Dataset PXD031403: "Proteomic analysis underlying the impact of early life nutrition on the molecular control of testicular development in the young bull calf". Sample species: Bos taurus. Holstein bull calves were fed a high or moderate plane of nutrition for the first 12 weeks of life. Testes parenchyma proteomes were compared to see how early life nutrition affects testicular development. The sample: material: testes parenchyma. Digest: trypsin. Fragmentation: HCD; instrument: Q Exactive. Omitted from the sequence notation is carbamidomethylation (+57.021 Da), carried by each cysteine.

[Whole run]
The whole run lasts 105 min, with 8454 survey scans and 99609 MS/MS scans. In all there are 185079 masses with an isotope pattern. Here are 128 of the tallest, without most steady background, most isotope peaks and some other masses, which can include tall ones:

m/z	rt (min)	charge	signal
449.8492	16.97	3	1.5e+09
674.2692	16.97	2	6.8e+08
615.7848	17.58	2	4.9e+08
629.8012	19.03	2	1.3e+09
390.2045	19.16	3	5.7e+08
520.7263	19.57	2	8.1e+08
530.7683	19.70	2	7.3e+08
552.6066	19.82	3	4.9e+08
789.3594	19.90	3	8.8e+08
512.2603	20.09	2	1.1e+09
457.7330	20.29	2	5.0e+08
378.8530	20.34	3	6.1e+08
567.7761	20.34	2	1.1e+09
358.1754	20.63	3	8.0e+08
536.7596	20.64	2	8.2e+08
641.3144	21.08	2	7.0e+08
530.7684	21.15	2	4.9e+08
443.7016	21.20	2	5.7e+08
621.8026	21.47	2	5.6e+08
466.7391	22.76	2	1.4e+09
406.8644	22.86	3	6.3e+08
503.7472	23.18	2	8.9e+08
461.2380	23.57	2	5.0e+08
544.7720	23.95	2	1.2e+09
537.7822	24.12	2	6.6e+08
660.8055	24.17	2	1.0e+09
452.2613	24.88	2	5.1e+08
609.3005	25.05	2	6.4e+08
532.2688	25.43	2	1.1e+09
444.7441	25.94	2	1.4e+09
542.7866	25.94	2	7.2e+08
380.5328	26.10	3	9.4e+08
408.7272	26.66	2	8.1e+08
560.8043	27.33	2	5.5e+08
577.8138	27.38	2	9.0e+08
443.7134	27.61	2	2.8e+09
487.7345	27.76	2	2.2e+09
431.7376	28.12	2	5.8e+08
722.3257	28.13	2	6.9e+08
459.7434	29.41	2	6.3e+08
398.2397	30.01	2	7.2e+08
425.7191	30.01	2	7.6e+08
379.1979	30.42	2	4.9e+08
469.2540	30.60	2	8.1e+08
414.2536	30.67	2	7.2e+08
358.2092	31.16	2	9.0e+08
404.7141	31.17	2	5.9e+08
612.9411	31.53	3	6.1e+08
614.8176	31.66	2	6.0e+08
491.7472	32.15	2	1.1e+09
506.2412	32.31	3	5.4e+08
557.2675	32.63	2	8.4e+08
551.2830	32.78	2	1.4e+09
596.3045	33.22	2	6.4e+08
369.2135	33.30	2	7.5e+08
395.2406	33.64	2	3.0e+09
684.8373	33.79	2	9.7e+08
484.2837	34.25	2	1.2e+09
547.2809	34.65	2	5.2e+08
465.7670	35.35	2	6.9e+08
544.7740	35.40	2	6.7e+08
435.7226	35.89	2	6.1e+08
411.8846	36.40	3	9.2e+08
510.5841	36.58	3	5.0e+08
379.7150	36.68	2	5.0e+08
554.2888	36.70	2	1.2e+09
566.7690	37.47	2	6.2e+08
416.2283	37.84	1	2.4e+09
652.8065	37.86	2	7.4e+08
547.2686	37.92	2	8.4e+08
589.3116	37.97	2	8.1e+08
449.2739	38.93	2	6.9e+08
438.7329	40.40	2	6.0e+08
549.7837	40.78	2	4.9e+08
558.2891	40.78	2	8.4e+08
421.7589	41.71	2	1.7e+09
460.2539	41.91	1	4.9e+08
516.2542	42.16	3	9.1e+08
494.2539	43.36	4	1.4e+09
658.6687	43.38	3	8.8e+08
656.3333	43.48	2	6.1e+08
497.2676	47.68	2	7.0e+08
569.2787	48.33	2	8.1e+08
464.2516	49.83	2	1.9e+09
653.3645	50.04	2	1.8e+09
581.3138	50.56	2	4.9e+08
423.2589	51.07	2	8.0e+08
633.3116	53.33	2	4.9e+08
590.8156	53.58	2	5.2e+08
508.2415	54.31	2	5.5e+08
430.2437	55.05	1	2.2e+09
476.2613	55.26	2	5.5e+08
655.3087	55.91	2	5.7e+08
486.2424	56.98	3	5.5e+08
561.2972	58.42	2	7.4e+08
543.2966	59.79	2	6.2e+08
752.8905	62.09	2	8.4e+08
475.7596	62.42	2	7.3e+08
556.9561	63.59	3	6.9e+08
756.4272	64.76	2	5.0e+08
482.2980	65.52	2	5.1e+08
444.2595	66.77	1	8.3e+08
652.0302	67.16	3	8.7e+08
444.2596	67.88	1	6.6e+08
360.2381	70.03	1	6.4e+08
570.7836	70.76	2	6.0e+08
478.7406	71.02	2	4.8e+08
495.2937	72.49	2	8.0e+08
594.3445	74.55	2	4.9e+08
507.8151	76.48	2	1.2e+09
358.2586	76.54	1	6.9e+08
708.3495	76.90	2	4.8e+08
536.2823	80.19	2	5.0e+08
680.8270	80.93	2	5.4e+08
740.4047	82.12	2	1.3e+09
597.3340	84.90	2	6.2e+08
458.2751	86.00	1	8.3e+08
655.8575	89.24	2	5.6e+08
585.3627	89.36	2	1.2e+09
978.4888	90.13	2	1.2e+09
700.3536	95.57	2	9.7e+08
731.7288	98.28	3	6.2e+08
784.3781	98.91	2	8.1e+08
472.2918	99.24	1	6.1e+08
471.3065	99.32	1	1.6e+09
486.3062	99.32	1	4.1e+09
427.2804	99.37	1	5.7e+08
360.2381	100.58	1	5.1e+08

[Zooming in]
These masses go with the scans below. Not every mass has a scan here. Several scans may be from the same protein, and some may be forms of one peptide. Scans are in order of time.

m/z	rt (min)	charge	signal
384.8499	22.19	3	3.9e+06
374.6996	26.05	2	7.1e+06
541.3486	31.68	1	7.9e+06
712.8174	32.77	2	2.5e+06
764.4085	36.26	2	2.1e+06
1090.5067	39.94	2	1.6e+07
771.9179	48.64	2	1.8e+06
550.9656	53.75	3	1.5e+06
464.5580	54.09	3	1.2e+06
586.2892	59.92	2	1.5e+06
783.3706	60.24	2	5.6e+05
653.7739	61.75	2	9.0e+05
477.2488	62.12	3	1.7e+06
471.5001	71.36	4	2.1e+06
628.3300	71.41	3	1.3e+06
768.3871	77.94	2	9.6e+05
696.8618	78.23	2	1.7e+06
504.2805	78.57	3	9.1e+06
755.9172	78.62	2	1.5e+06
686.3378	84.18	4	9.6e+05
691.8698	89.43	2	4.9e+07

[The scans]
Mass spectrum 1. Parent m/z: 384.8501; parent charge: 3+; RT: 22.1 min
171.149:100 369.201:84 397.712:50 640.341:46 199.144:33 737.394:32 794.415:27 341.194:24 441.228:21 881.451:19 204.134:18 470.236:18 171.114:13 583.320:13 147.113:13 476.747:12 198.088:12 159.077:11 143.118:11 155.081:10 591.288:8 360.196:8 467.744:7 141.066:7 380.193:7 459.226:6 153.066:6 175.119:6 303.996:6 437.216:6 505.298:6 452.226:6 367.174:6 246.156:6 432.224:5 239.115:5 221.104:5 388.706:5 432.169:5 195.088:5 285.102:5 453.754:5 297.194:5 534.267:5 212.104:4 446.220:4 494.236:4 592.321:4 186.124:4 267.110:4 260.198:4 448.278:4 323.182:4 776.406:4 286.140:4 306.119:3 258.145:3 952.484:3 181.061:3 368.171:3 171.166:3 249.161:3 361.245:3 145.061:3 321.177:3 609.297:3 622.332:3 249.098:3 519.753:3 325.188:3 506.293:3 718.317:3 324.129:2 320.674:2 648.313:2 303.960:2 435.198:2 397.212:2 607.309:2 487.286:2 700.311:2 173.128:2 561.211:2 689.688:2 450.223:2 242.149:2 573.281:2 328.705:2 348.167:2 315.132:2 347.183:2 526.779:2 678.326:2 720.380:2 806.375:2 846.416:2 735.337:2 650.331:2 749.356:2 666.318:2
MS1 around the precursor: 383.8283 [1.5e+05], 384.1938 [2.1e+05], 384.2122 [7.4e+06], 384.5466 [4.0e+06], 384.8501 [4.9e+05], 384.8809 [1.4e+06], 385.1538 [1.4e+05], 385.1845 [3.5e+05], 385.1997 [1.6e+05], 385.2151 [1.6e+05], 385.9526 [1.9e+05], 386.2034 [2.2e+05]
Top hit: M(ox)HFESGSTLK, probability 0.90
Protein: Ubiquitin carboxyl-terminal hydrolase isozyme L3 (UCHL3, Q2TBG8)
Annotated peaks: y1 +K (147.113), y2 +L (260.198), y3 +T (361.245), y4 +S (448.278), y5 +G (505.298), b2 +M(ox)H (285.102), b3 +F (432.169), b4 +E (561.211), y5-18 (487.286), b2-64 (221.104), b3-64 (368.171)
Probable co-eluting peptide: VVASGPGLEHGK (3+), giving b2 (199.144), y2 (204.134), y3 (341.194), y4 (470.236), y5 (583.320), y6 (640.341), y7 (737.394), y8 (794.415), y9 (881.451), y10 (952.484)

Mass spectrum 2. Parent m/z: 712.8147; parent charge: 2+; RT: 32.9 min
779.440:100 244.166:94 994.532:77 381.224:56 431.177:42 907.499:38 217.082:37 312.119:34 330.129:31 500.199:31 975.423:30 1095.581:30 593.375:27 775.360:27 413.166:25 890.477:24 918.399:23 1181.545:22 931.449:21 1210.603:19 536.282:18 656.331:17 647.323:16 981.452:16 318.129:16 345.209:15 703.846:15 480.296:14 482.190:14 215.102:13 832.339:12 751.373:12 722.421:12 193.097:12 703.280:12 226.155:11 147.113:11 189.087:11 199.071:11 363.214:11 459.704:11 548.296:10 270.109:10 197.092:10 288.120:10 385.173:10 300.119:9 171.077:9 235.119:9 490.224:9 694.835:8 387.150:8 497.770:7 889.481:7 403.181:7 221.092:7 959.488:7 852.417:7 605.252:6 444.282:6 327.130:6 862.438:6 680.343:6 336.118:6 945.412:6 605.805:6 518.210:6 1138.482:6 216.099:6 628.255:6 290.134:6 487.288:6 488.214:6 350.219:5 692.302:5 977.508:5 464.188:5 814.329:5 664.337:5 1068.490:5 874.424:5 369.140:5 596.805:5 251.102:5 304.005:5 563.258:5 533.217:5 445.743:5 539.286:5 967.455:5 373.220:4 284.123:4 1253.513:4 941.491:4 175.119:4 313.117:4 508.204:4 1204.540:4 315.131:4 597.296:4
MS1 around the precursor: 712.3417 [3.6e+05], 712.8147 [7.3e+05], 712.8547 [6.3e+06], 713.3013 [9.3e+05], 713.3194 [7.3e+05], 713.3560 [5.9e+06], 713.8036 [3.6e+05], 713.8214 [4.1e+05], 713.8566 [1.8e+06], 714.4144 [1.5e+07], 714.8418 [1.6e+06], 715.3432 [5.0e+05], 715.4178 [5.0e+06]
Top hit: GYDSAGVGIDGGNDK, probability 0.90
Protein: Glutamine--fructose-6-phosphate aminotransferase [isomerizing] 1 (GFPT1, A0AAA9STY1)
Annotated peaks: y1 +K (147.113), y5 (490.224), y6 +D (605.252), y8 +GI (775.360), y9 +V (874.424), y10 +G (931.449), y13 +DSA (1204.540), b2 +GY (221.092), b3 +D (336.118), a2 (193.097)
Probable co-eluting peptide: ATDYGPEEVCER (2+), giving y1 (175.119), b3 (288.120), b5 (508.204), y4 (563.258), y5 (692.302), y7 (918.399), y8 (975.423), y9 (1138.482), y10 (1253.513)

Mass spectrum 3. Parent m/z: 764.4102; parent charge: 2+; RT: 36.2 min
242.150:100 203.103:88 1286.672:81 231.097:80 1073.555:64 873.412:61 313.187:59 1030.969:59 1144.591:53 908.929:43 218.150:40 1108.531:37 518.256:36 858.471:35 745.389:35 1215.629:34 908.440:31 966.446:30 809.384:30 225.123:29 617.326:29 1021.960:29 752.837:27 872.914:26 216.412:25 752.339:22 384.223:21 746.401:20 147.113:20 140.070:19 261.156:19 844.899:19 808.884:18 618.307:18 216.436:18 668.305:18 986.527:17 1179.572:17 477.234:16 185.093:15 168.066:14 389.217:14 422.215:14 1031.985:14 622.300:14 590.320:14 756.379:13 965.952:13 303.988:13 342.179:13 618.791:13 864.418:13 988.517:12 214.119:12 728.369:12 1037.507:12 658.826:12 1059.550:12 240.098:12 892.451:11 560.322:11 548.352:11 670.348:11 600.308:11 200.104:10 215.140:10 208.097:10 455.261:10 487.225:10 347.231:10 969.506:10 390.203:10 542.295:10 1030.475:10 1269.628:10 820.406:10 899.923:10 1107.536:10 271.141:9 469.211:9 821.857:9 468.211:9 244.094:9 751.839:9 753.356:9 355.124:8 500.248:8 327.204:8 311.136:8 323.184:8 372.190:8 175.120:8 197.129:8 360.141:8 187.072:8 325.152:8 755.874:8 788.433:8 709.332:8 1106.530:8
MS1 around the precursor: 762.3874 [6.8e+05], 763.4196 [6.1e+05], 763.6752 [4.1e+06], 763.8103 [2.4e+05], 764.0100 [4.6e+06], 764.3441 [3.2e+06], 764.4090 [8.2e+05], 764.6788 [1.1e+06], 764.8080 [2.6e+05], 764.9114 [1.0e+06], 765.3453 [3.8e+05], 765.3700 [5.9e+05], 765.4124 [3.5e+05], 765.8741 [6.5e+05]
Top hit: LQAAASQLQVEQNK, probability 0.99
Protein: Filamin A interacting protein 1 like (FILIP1L, F1MJB0)
Annotated peaks: y1 +K (147.113), y2 +N (261.156), y3 +Q (389.217), y4 +E (518.256), y5 +V (617.326), y6 +Q (745.389), y7 +L (858.471), y8 +Q (986.527), y9 +S (1073.555), y10 +A (1144.591), y11 +A (1215.629), y12 +A (1286.672), b2 +LQ (242.150), b3 +A (313.187), b4 +A (384.223), b5 +A (455.261), b6 +S (542.295), b7 +Q (670.348), y3-17 (372.190), y4-18 (500.248), y8-17 (969.506), y12-17 (1269.628), b2-17 (225.123), AAA internal (214.119), QAA internal (271.141), QAAA internal (342.179)
Probable co-eluting peptide: TEEDAGALSGDHSQATELSGDAK (3+), giving y2 (218.150), b2 (231.097), b3 (360.141), y5 (477.234), y8 (820.406), y11 (1106.530)

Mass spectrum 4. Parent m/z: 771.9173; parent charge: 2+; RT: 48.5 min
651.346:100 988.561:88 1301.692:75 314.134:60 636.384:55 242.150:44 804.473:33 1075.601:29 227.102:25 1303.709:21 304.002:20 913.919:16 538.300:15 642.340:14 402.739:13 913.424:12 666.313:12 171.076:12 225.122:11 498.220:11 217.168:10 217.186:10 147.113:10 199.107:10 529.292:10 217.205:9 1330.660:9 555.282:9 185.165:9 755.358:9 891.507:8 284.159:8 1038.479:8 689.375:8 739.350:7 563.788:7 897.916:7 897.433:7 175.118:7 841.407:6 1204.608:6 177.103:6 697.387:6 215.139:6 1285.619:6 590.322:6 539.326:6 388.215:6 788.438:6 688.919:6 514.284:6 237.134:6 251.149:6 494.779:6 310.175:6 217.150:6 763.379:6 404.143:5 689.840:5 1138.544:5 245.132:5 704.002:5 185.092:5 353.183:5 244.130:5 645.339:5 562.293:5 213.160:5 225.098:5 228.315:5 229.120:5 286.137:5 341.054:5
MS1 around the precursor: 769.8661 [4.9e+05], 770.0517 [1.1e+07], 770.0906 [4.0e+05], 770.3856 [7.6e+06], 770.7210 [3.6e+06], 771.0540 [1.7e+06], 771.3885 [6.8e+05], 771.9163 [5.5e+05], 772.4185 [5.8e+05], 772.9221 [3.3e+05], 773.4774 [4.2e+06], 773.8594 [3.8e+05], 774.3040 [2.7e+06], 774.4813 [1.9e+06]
Top hit: LQPESPSPAPPPGLR, probability 0.99
Protein: Spindlin interactor and repressor of chromatin binding (SPINDOC, A0AAA9TQY3)
Annotated peaks: y1 +R (175.118), y5 (539.326), y6 +P (636.384), y8 +PA (804.473), y8^2+ (402.739), y9 +S (891.507), y10 +P (988.561), y10^2+ (494.779), y11 +S (1075.601), y11^2+ (538.300), y12 +E (1204.608), y13 +P (1301.692), y13^2+ (651.346), b2 +LQ (242.150), b5 +PES (555.282), b7 +PS (739.350), y11-18^2+ (529.292), y13-18^2+ (642.340), b2-17 (225.122), SP internal (185.092), PE-28 internal (199.107), PE internal (227.102), PES internal (314.134), PSPA internal (353.183), PESPS internal (498.220)

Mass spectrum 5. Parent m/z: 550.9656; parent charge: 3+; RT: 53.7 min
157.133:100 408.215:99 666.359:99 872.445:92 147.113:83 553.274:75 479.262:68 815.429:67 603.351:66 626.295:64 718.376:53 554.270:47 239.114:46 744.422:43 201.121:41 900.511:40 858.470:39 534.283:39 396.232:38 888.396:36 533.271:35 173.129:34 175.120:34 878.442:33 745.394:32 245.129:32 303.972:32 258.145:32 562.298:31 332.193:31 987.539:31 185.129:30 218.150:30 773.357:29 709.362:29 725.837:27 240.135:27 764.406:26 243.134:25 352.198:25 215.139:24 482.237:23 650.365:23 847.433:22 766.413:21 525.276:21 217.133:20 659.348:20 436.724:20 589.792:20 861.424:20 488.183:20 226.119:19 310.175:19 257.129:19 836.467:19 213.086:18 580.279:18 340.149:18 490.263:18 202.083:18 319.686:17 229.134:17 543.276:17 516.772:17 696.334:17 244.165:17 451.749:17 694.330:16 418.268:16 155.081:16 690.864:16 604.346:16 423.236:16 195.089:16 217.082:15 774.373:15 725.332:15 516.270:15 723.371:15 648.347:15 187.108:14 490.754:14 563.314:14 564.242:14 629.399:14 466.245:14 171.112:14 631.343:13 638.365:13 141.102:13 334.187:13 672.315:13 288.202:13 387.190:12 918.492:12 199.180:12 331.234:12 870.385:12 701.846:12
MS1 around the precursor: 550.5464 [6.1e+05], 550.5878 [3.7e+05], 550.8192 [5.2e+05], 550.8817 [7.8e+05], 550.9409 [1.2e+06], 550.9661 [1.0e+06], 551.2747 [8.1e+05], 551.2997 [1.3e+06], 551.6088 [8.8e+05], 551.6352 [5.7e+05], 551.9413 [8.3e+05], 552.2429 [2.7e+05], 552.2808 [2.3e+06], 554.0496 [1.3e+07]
Top hit: STHGVALLGPDNASIAK, probability 0.99
Protein: Pitrilysin metalloproteinase 1 (PITRM1, F1MFA3)
Annotated peaks: y1 +K (147.113), y2 +A (218.150), y3 +I (331.234), y4 +S (418.268), y6 +NA (603.351), y7 +D (718.376), y8 +P (815.429), y8^2+ (408.215), y9 +G (872.445), y9^2+ (436.724), b5 (482.237), b6 +A (553.274), b7 +L (666.359), b9 +LG (836.467), y2-17 (201.121), b7-18 (648.347), a6 (525.276), a7 (638.365)
Probable co-eluting peptide: LSGVDANIAIK (2+), giving b3 (258.145), b6 (543.276), y6 (629.399), y7 (744.422), y9 (900.511)

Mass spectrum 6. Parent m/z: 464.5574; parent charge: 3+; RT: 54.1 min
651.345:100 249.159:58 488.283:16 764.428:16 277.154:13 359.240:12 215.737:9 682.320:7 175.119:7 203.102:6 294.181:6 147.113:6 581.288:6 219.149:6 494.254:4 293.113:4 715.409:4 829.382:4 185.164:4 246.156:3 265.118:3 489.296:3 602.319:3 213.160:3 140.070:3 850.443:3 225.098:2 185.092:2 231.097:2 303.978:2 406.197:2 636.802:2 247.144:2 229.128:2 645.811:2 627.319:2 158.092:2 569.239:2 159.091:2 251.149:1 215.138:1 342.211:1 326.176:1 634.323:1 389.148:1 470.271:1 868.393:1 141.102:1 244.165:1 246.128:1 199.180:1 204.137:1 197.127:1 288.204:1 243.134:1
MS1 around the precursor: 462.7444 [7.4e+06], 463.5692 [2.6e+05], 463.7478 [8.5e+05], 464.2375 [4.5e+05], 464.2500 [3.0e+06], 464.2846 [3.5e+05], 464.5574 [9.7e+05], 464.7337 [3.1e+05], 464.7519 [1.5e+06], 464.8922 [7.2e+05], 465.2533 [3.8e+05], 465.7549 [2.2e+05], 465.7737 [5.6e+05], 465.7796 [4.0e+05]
Top hit: TESSHEQWLFK, probability 0.90
Protein: Filamin A interacting protein 1 like (FILIP1L, F1MJB0)
Annotated peaks: y1 +K (147.113), y2 +F (294.181), y3^2+ +L (204.137), y6 +EQW (850.443), y7^2+ +H (494.254), y9^2+ +SS (581.288), y10^2+ +E (645.811), b2 +TE (231.097), y2-17 (277.154), y10-18^2+ (636.802), a2 (203.102), immonium W (159.091)
Probable co-eluting peptide: YLYEIAR (2+), giving y1 (175.119), y2 (246.156), y3 (359.240), y4 (488.283), y5 (651.345), y6 (764.428)

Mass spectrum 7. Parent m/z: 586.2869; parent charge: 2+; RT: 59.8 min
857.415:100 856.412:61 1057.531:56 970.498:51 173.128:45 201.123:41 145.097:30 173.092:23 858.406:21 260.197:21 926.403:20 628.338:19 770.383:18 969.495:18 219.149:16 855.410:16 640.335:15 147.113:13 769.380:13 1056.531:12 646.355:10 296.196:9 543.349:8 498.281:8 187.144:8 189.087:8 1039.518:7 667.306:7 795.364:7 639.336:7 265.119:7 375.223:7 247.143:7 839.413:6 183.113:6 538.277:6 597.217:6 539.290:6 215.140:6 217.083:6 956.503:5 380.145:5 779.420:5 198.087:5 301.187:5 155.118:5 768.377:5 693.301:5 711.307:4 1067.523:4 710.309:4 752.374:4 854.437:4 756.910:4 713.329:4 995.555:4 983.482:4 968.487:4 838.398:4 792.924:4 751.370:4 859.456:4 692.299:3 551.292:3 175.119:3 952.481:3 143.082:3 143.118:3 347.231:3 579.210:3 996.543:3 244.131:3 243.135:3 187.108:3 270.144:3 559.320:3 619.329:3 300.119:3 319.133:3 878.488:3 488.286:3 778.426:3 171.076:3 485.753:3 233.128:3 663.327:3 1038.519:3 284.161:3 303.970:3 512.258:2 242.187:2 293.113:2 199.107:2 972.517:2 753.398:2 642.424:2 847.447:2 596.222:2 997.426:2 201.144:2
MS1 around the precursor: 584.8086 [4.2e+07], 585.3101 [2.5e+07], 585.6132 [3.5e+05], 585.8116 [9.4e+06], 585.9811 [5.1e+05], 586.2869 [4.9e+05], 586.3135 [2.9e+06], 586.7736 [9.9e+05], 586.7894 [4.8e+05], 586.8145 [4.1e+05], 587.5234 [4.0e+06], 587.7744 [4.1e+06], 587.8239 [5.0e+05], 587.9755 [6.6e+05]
Top hit: STETLQSFMK, probability 0.90
Protein: Pitrilysin metalloproteinase 1 (PITRM1, F1MFA3)
Annotated peaks: y1 +K (147.113), y4 +SFM (512.258), y6 +LQ (753.398), y7 +T (854.437), y8 +E (983.482), b2 +ST (189.087), y9-17 (1067.523), b2-18 (171.076), b3-18 (300.119)
Probable co-eluting peptide: LSISETYDLK (2+), giving b2 (201.123), y2 (260.197), y3 (375.223), y5 (639.336), y6 (768.377), y7 (855.410), y8 (968.487)

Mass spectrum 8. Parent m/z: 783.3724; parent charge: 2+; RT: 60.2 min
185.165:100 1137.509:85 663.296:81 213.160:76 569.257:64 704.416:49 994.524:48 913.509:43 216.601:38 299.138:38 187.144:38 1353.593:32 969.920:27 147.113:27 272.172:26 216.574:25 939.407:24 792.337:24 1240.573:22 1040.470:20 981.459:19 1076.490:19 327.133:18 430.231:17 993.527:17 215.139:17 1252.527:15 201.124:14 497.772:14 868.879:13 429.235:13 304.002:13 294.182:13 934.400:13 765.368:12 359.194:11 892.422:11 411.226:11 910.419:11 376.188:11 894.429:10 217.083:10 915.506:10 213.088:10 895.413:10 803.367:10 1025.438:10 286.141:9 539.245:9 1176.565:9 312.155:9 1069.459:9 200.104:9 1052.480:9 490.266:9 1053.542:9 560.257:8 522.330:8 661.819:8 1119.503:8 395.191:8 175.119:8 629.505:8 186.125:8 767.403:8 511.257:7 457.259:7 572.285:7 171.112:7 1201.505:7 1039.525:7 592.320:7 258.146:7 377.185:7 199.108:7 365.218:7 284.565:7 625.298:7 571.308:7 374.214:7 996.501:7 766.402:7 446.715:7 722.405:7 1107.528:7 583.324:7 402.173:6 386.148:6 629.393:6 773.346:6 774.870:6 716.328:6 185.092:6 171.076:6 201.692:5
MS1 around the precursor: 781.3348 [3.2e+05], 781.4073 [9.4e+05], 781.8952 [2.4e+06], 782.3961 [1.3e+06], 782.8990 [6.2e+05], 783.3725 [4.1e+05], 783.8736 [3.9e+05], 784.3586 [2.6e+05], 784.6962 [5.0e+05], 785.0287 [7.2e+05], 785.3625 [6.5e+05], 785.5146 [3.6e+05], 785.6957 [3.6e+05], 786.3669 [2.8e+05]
Top hit: LVTDPTFEPCQMK, probability 0.99
Protein: Pitrilysin metalloproteinase 1 (PITRM1, F1MFA3)
Annotated peaks: y1 +K (147.113), y5 (663.296), y6 +E (792.337), y7 +F (939.407), y9 +PT (1137.509), y9^2+ (569.257), y10 +D (1252.527), y11 +T (1353.593), b2 +LV (213.160), b4 +TD (429.235), y9-18 (1119.503), y9-18^2+ (560.257), b4-18 (411.226), a2 (185.165), PCQ internal (386.148)

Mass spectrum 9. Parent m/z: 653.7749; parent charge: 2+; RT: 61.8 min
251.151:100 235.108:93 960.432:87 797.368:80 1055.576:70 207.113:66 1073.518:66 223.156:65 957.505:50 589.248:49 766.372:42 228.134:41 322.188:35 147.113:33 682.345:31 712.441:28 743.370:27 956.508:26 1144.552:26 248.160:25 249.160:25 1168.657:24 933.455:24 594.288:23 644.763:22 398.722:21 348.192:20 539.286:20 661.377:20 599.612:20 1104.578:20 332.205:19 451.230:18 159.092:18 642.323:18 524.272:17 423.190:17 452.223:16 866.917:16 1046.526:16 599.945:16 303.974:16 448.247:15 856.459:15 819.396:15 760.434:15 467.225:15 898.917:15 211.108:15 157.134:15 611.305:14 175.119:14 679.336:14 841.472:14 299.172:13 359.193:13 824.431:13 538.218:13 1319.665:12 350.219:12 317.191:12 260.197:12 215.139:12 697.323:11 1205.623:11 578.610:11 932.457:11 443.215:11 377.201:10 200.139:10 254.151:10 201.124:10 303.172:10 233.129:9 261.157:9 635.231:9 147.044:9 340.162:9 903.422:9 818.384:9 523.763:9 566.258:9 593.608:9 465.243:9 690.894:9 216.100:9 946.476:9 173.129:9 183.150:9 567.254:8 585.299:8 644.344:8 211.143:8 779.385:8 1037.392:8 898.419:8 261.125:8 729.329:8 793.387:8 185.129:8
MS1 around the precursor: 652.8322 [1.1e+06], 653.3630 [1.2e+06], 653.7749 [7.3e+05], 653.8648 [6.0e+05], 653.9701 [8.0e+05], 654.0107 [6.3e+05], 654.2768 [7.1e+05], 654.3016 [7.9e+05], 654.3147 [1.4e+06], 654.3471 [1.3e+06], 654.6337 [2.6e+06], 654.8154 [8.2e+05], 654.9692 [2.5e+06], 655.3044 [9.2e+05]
Top hit: (ac)-MDDHSLDEFR, probability 0.90
Protein: F-box/WD repeat-containing protein 8 (FBXW8, E1BGE6)
Annotated peaks: y1 +R (175.119), y2 +F (322.188), y3 +E (451.230), y4 +D (566.258), y5 +L (679.336), y6 +S (766.372), y7 +H (903.422), y7^2+ (452.223), y9^2+ +DD (567.254), y7-18^2+ (443.215), precursor-18^2+ (644.763)
Probable co-eluting peptide: YALYDASFETK (2+), giving y1 (147.113), b2 (235.108), y2 (248.160), b3 (348.192), y3 (377.201), y4 (524.272), y5 (611.305), y6 (682.345), b6 (697.323), y7 (797.368), y8 (960.432), y9 (1073.518), y10 (1144.552)

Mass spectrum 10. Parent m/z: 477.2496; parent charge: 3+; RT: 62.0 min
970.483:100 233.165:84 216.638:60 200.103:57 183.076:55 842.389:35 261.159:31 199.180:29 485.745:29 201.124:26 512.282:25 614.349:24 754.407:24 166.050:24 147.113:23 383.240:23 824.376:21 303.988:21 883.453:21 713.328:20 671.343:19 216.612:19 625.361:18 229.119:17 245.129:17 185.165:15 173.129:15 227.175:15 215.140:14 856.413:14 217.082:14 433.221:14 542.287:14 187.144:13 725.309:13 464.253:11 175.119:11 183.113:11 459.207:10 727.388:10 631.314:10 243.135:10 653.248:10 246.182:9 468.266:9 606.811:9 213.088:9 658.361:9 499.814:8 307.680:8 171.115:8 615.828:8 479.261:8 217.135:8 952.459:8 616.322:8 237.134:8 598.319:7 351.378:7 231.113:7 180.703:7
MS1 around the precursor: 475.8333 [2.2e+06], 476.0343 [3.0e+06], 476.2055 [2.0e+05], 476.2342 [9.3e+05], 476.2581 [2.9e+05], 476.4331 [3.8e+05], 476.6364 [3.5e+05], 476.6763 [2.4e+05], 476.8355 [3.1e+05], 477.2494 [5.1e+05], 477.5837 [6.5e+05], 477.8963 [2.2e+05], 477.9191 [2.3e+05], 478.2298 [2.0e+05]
Top hit: AQFLSEELEHVK, probability 0.99
Protein: Filamin A interacting protein 1 like (FILIP1L, F1MJB0)
Annotated peaks: y1 +K (147.113), y2 +V (246.182), y3 +H (383.240), y4 +E (512.282), y5 +L (625.361), y6 +E (754.407), y7 +E (883.453), y8 +S (970.483), y8^2+ (485.745), y9^2+ +L (542.287), y10^2+ +F (615.828), b2 +AQ (200.103), y7-18^2+ (433.221), y10-18^2+ (606.811), y11-17^2+ (671.343), b2-17 (183.076), LSEE internal (459.207), LEHV internal (479.261)

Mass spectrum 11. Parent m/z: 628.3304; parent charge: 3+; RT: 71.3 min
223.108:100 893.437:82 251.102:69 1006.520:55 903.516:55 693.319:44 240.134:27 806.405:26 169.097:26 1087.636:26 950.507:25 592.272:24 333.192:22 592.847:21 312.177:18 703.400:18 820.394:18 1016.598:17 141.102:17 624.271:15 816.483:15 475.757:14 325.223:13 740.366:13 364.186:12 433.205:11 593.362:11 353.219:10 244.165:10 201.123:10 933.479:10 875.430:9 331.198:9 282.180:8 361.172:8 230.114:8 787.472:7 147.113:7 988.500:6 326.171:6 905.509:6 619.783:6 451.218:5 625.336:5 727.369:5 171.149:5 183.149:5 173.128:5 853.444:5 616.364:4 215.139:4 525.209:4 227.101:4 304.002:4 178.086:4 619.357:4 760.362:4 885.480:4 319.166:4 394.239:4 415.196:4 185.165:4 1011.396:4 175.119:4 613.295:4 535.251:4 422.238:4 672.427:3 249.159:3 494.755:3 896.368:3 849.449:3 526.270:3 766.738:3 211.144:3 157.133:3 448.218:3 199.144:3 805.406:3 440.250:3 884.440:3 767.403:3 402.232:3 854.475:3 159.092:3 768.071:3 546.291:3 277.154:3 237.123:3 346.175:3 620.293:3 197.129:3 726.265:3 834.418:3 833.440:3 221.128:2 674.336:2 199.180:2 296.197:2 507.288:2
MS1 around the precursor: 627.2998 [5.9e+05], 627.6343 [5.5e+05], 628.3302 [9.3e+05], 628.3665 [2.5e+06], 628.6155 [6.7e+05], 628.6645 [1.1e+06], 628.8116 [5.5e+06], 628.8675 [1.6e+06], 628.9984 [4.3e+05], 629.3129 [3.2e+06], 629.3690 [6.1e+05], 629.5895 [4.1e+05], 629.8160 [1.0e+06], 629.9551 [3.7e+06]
Top hit: GSQHDVPVIPLDVVDHR, probability 0.90
Protein: Caspase-6 (CASP6, Q3T0P5)
Annotated peaks: y1 +R (175.119), y2 +H (312.177), y4 +VD (526.270), y5 +V (625.336), y6 +D (740.366), y7 +L (853.444), y8 +P (950.507), y8^2+ (475.757), b5 (525.209), b6 +V (624.271), b7^2+ +P (361.172), b8 +V (820.394), b9 +I (933.479)

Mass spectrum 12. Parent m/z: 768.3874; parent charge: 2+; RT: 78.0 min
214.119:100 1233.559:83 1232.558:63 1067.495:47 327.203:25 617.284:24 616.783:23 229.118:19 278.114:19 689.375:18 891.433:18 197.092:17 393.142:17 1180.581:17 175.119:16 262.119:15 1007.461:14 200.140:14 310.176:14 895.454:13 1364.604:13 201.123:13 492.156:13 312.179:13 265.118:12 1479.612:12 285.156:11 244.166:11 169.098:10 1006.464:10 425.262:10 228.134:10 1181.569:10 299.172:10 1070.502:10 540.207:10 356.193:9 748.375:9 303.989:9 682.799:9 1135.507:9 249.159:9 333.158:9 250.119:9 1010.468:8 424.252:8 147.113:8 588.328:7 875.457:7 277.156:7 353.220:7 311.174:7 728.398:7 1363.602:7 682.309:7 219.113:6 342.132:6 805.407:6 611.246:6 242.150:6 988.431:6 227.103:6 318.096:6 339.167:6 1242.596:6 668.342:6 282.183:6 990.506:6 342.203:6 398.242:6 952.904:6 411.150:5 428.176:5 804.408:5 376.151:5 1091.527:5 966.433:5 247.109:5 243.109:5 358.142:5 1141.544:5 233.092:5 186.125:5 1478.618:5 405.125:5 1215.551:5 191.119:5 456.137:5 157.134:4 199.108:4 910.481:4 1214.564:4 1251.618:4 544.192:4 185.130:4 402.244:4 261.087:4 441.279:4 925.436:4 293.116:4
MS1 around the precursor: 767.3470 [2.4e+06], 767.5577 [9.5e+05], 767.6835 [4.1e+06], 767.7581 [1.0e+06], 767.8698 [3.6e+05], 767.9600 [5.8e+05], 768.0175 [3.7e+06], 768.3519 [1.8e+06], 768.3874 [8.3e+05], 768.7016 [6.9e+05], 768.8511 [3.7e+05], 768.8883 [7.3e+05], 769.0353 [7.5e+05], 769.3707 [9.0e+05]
Top hit: LGNALGDFSCVNLR, probability 0.90
Protein: F-box/WD repeat-containing protein 8 (FBXW8, E1BGE6)
Annotated peaks: y1 +R (175.119), y3 +NL (402.244), y6 +SCV (748.375), y7 +F (895.454), y8 +D (1010.468), y9 +G (1067.495), y10 +L (1180.581), y11 +A (1251.618), b3 +LGN (285.156), b4 +A (356.193), b4-17 (339.167)

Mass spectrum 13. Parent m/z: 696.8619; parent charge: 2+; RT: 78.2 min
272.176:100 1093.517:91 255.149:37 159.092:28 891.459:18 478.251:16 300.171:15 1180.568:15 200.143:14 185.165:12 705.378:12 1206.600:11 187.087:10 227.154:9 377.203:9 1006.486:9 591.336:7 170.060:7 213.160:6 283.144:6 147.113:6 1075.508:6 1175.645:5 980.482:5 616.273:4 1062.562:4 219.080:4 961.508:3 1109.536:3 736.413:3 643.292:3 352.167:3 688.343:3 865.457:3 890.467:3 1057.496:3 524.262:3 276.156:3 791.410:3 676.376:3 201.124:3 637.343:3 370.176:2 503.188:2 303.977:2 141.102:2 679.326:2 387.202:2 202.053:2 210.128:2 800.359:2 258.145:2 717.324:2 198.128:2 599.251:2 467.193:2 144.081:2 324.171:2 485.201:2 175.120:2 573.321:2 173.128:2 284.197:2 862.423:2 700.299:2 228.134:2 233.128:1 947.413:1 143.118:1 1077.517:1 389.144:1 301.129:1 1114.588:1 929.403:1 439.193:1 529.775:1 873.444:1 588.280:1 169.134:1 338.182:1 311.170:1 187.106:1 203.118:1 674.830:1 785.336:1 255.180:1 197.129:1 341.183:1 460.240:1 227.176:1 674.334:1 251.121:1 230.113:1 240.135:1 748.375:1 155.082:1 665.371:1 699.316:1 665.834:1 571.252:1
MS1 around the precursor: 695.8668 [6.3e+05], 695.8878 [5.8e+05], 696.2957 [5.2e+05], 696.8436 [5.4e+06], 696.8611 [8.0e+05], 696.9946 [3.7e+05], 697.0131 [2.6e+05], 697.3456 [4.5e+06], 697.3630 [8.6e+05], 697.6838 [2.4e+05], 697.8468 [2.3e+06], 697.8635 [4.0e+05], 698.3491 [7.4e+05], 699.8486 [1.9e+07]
Top hit: VIAEDEVLWYR, probability 0.90
Protein: F-box/WD repeat-containing protein 8 (FBXW8, E1BGE6)
Annotated peaks: y1 +R (175.120), y2 +Y (338.182), y3 +W (524.262), y4 +L (637.343), y5 +V (736.413), y6 +E (865.457), y7 +D (980.482), y8 +E (1109.536), y9 +A (1180.568), b2 +VI (213.160), b3 +A (284.197), a2 (185.165), precursor-17^2+ (688.343), immonium W (159.092)

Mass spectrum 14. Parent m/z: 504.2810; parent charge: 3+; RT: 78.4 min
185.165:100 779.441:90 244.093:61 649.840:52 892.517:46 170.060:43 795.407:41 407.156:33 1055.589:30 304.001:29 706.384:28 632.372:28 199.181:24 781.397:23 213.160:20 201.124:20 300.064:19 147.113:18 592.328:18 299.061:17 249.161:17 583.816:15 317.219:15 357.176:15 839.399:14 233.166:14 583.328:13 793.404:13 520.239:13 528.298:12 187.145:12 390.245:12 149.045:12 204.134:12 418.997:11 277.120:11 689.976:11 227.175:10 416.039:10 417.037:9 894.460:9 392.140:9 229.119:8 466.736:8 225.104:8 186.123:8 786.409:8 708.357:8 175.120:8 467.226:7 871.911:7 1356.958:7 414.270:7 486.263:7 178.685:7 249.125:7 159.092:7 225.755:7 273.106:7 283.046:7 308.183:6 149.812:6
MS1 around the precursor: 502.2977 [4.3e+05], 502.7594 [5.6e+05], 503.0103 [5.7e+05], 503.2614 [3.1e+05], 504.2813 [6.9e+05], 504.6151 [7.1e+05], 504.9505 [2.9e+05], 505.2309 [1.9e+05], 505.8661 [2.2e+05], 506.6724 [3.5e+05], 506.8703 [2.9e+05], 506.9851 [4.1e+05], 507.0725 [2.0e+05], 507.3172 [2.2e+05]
Top hit: VLDQYIFELSRK, probability 0.99
Protein: Vitamin D-binding protein (GC, Q3MHN5)
Annotated peaks: y1 +K (147.113), y3 +SR (390.245), y5 +EL (632.372), y6 +F (779.441), y7 +I (892.517), y8 +Y (1055.589), y8^2+ (528.298), y9^2+ +Q (592.328), y10^2+ +D (649.840), y11^2+ +L (706.384), b2 +VL (213.160), y9-17^2+ (583.816), a2 (185.165), LS internal (201.124), LD internal (229.119), DQ internal (244.093), FE-28 internal (249.125), FE internal (277.120), LDQ internal (357.176), DQY internal (407.156), LDQY internal (520.239)

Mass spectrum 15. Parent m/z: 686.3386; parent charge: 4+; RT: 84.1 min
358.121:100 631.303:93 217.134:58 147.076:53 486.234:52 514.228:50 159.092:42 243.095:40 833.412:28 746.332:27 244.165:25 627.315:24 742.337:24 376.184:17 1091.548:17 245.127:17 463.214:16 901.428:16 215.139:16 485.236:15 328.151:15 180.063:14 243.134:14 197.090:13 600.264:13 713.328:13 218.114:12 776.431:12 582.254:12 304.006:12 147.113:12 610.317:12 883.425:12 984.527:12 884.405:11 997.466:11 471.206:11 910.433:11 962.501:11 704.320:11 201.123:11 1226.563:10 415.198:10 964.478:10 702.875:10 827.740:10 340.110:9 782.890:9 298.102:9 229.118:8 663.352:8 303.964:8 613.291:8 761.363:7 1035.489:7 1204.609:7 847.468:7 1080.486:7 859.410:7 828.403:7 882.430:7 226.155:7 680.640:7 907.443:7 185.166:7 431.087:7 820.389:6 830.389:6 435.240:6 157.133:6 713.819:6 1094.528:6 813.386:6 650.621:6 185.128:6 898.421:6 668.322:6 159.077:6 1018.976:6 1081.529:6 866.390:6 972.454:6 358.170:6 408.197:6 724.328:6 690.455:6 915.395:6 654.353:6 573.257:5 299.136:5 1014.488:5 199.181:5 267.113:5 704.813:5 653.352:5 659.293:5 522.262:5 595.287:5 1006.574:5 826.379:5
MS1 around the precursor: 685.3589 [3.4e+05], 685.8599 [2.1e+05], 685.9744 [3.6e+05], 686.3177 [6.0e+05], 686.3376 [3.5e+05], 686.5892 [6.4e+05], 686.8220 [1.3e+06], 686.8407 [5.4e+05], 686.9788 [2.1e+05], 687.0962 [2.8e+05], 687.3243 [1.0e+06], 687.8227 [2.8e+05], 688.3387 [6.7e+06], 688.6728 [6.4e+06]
Top hit: PFPINHGETSDETLLEDAIEVCKK, probability 0.99
Protein: Ubiquitin carboxyl-terminal hydrolase isozyme L3 (UCHL3, Q2TBG8)
Annotated peaks: y1 +K (147.113), y3 +CK (435.240), y5 +EV (663.352), y6 +I (776.431), y7 +A (847.468), y8 +D (962.501), y9 +E (1091.548), y10 +L (1204.609), y18^2+ (1018.976), y22^3+ (833.412), y23^3+ +F (882.430), b2 +PF (245.127), b13^2+ (713.328), b13-18^2+ (704.320), b13-17^2+ (704.813), a2 (217.134)

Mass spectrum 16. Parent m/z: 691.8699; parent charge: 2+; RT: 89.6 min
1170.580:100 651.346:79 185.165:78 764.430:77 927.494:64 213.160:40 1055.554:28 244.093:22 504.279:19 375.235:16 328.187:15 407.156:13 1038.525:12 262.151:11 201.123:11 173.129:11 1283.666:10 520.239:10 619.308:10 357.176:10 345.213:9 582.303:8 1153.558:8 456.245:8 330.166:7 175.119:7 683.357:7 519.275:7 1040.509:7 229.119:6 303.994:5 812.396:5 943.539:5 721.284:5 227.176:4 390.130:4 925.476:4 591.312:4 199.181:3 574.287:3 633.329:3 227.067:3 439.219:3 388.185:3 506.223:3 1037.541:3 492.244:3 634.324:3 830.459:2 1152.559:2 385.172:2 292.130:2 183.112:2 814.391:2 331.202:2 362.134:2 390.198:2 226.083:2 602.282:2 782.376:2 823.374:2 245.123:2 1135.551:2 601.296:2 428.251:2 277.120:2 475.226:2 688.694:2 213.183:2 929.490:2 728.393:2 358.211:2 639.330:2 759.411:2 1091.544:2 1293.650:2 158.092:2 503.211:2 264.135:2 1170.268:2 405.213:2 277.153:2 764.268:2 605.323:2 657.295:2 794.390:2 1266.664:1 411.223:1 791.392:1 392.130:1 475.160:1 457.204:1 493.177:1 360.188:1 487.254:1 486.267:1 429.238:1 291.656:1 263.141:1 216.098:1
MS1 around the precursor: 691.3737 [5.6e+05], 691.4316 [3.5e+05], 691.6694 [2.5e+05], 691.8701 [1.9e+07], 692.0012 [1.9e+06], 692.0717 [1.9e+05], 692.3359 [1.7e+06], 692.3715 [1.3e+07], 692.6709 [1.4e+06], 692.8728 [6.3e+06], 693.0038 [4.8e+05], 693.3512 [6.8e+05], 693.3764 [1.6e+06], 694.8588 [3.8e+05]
Against scan 14, the neutral mass is about 128.10 Da lighter. Shared peaks include that scan's b2. Moved by the same mass: that scan's y3 to 262.151 (y2 here), y5 to 504.279 (y4 here), y6 to 651.346 (y5 here), y7 to 764.430 (y6 here), y8 to 927.494 (y7 here).
Top hit: VLDQYIFELSR, probability 0.99
Protein: Vitamin D-binding protein (GC, Q3MHN5)
Annotated peaks: y1 +R (175.119), y2 +S (262.151), y3 +L (375.235), y4 +E (504.279), y5 +F (651.346), y6 +I (764.430), y7 +Y (927.494), y8 +Q (1055.554), y9 +D (1170.580), y10 +L (1283.666), b2 +VL (213.160), b3 +D (328.187), b4 +Q (456.245), b5 +Y (619.308), y1-17 (158.092), y2-17 (245.123), y3-17 (358.211), y4-18 (486.267), y4-17 (487.254), y5-17 (634.324), y8-18 (1037.541), y8-17 (1038.525), y8-18^2+ (519.275), y9-18 (1152.559), y9-17 (1153.558), b4-17 (439.219), b5-18 (601.296), b5-17 (602.282), a2 (185.165), a4 (428.251), a5 (591.312), precursor-17^2+ (683.357), LS-28 internal (173.129), LS-18 internal (183.112), LS internal (201.123), DQ-28 internal (216.098), LD internal (229.119), DQ internal (244.093), QY-28 internal (264.135), FE internal (277.120), YI internal (277.153), QY internal (292.130), ELS internal (330.166), LDQ internal (357.176), QYI internal (405.213), DQY internal (407.156), LDQY internal (520.239)

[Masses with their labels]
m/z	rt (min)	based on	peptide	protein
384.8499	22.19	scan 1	M(ox)HFESGSTLK	UCHL3
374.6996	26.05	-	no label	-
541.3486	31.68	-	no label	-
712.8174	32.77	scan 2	GYDSAGVGIDGGNDK	GFPT1
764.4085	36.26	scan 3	LQAAASQLQVEQNK	FILIP1L
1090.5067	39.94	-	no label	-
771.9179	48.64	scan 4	LQPESPSPAPPPGLR	SPINDOC
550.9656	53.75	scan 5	STHGVALLGPDNASIAK	PITRM1
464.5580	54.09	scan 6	TESSHEQWLFK	FILIP1L
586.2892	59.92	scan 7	STETLQSFMK	PITRM1
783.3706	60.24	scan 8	LVTDPTFEPCQMK	PITRM1
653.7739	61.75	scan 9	(ac)-MDDHSLDEFR	FBXW8
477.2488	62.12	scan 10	AQFLSEELEHVK	FILIP1L
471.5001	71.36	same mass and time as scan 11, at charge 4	GSQHDVPVIPLDVVDHR	CASP6
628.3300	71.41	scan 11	GSQHDVPVIPLDVVDHR	CASP6
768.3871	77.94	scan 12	LGNALGDFSCVNLR	FBXW8
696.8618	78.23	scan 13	VIAEDEVLWYR	FBXW8
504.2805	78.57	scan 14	VLDQYIFELSRK	GC
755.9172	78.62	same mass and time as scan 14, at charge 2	VLDQYIFELSRK	GC
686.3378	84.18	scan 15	PFPINHGETSDETLLEDAIEVCKK	UCHL3
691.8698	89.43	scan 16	VLDQYIFELSR	GC

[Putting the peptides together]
- Scans 1 and 15: 2 peptides of Ubiquitin carboxyl-terminal hydrolase isozyme L3 (UCHL3, Q2TBG8). These scans cover residues 111-120 and 188-211 of its 230 residues.
- Scans 3, 6 and 10: 3 peptides of Filamin A interacting protein 1 like (FILIP1L, F1MJB0). These scans cover residues 515-528, 667-678 and 690-700 of its 1183 residues.
- Scans 5, 7 and 8: 3 peptides of Pitrilysin metalloproteinase 1 (PITRM1, F1MFA3). These scans cover residues 834-846, 920-929 and 1006-1022 of its 1031 residues.
- Scans 9, 12 and 13: 3 peptides of F-box/WD repeat-containing protein 8 (FBXW8, E1BGE6). These scans cover residues 1-10, 149-159 and 429-442 of its 599 residues.
- Scans 14 and 16: 2 peptides of Vitamin D-binding protein (GC, Q3MHN5). These scans cover residues 341-352 of its 474 residues.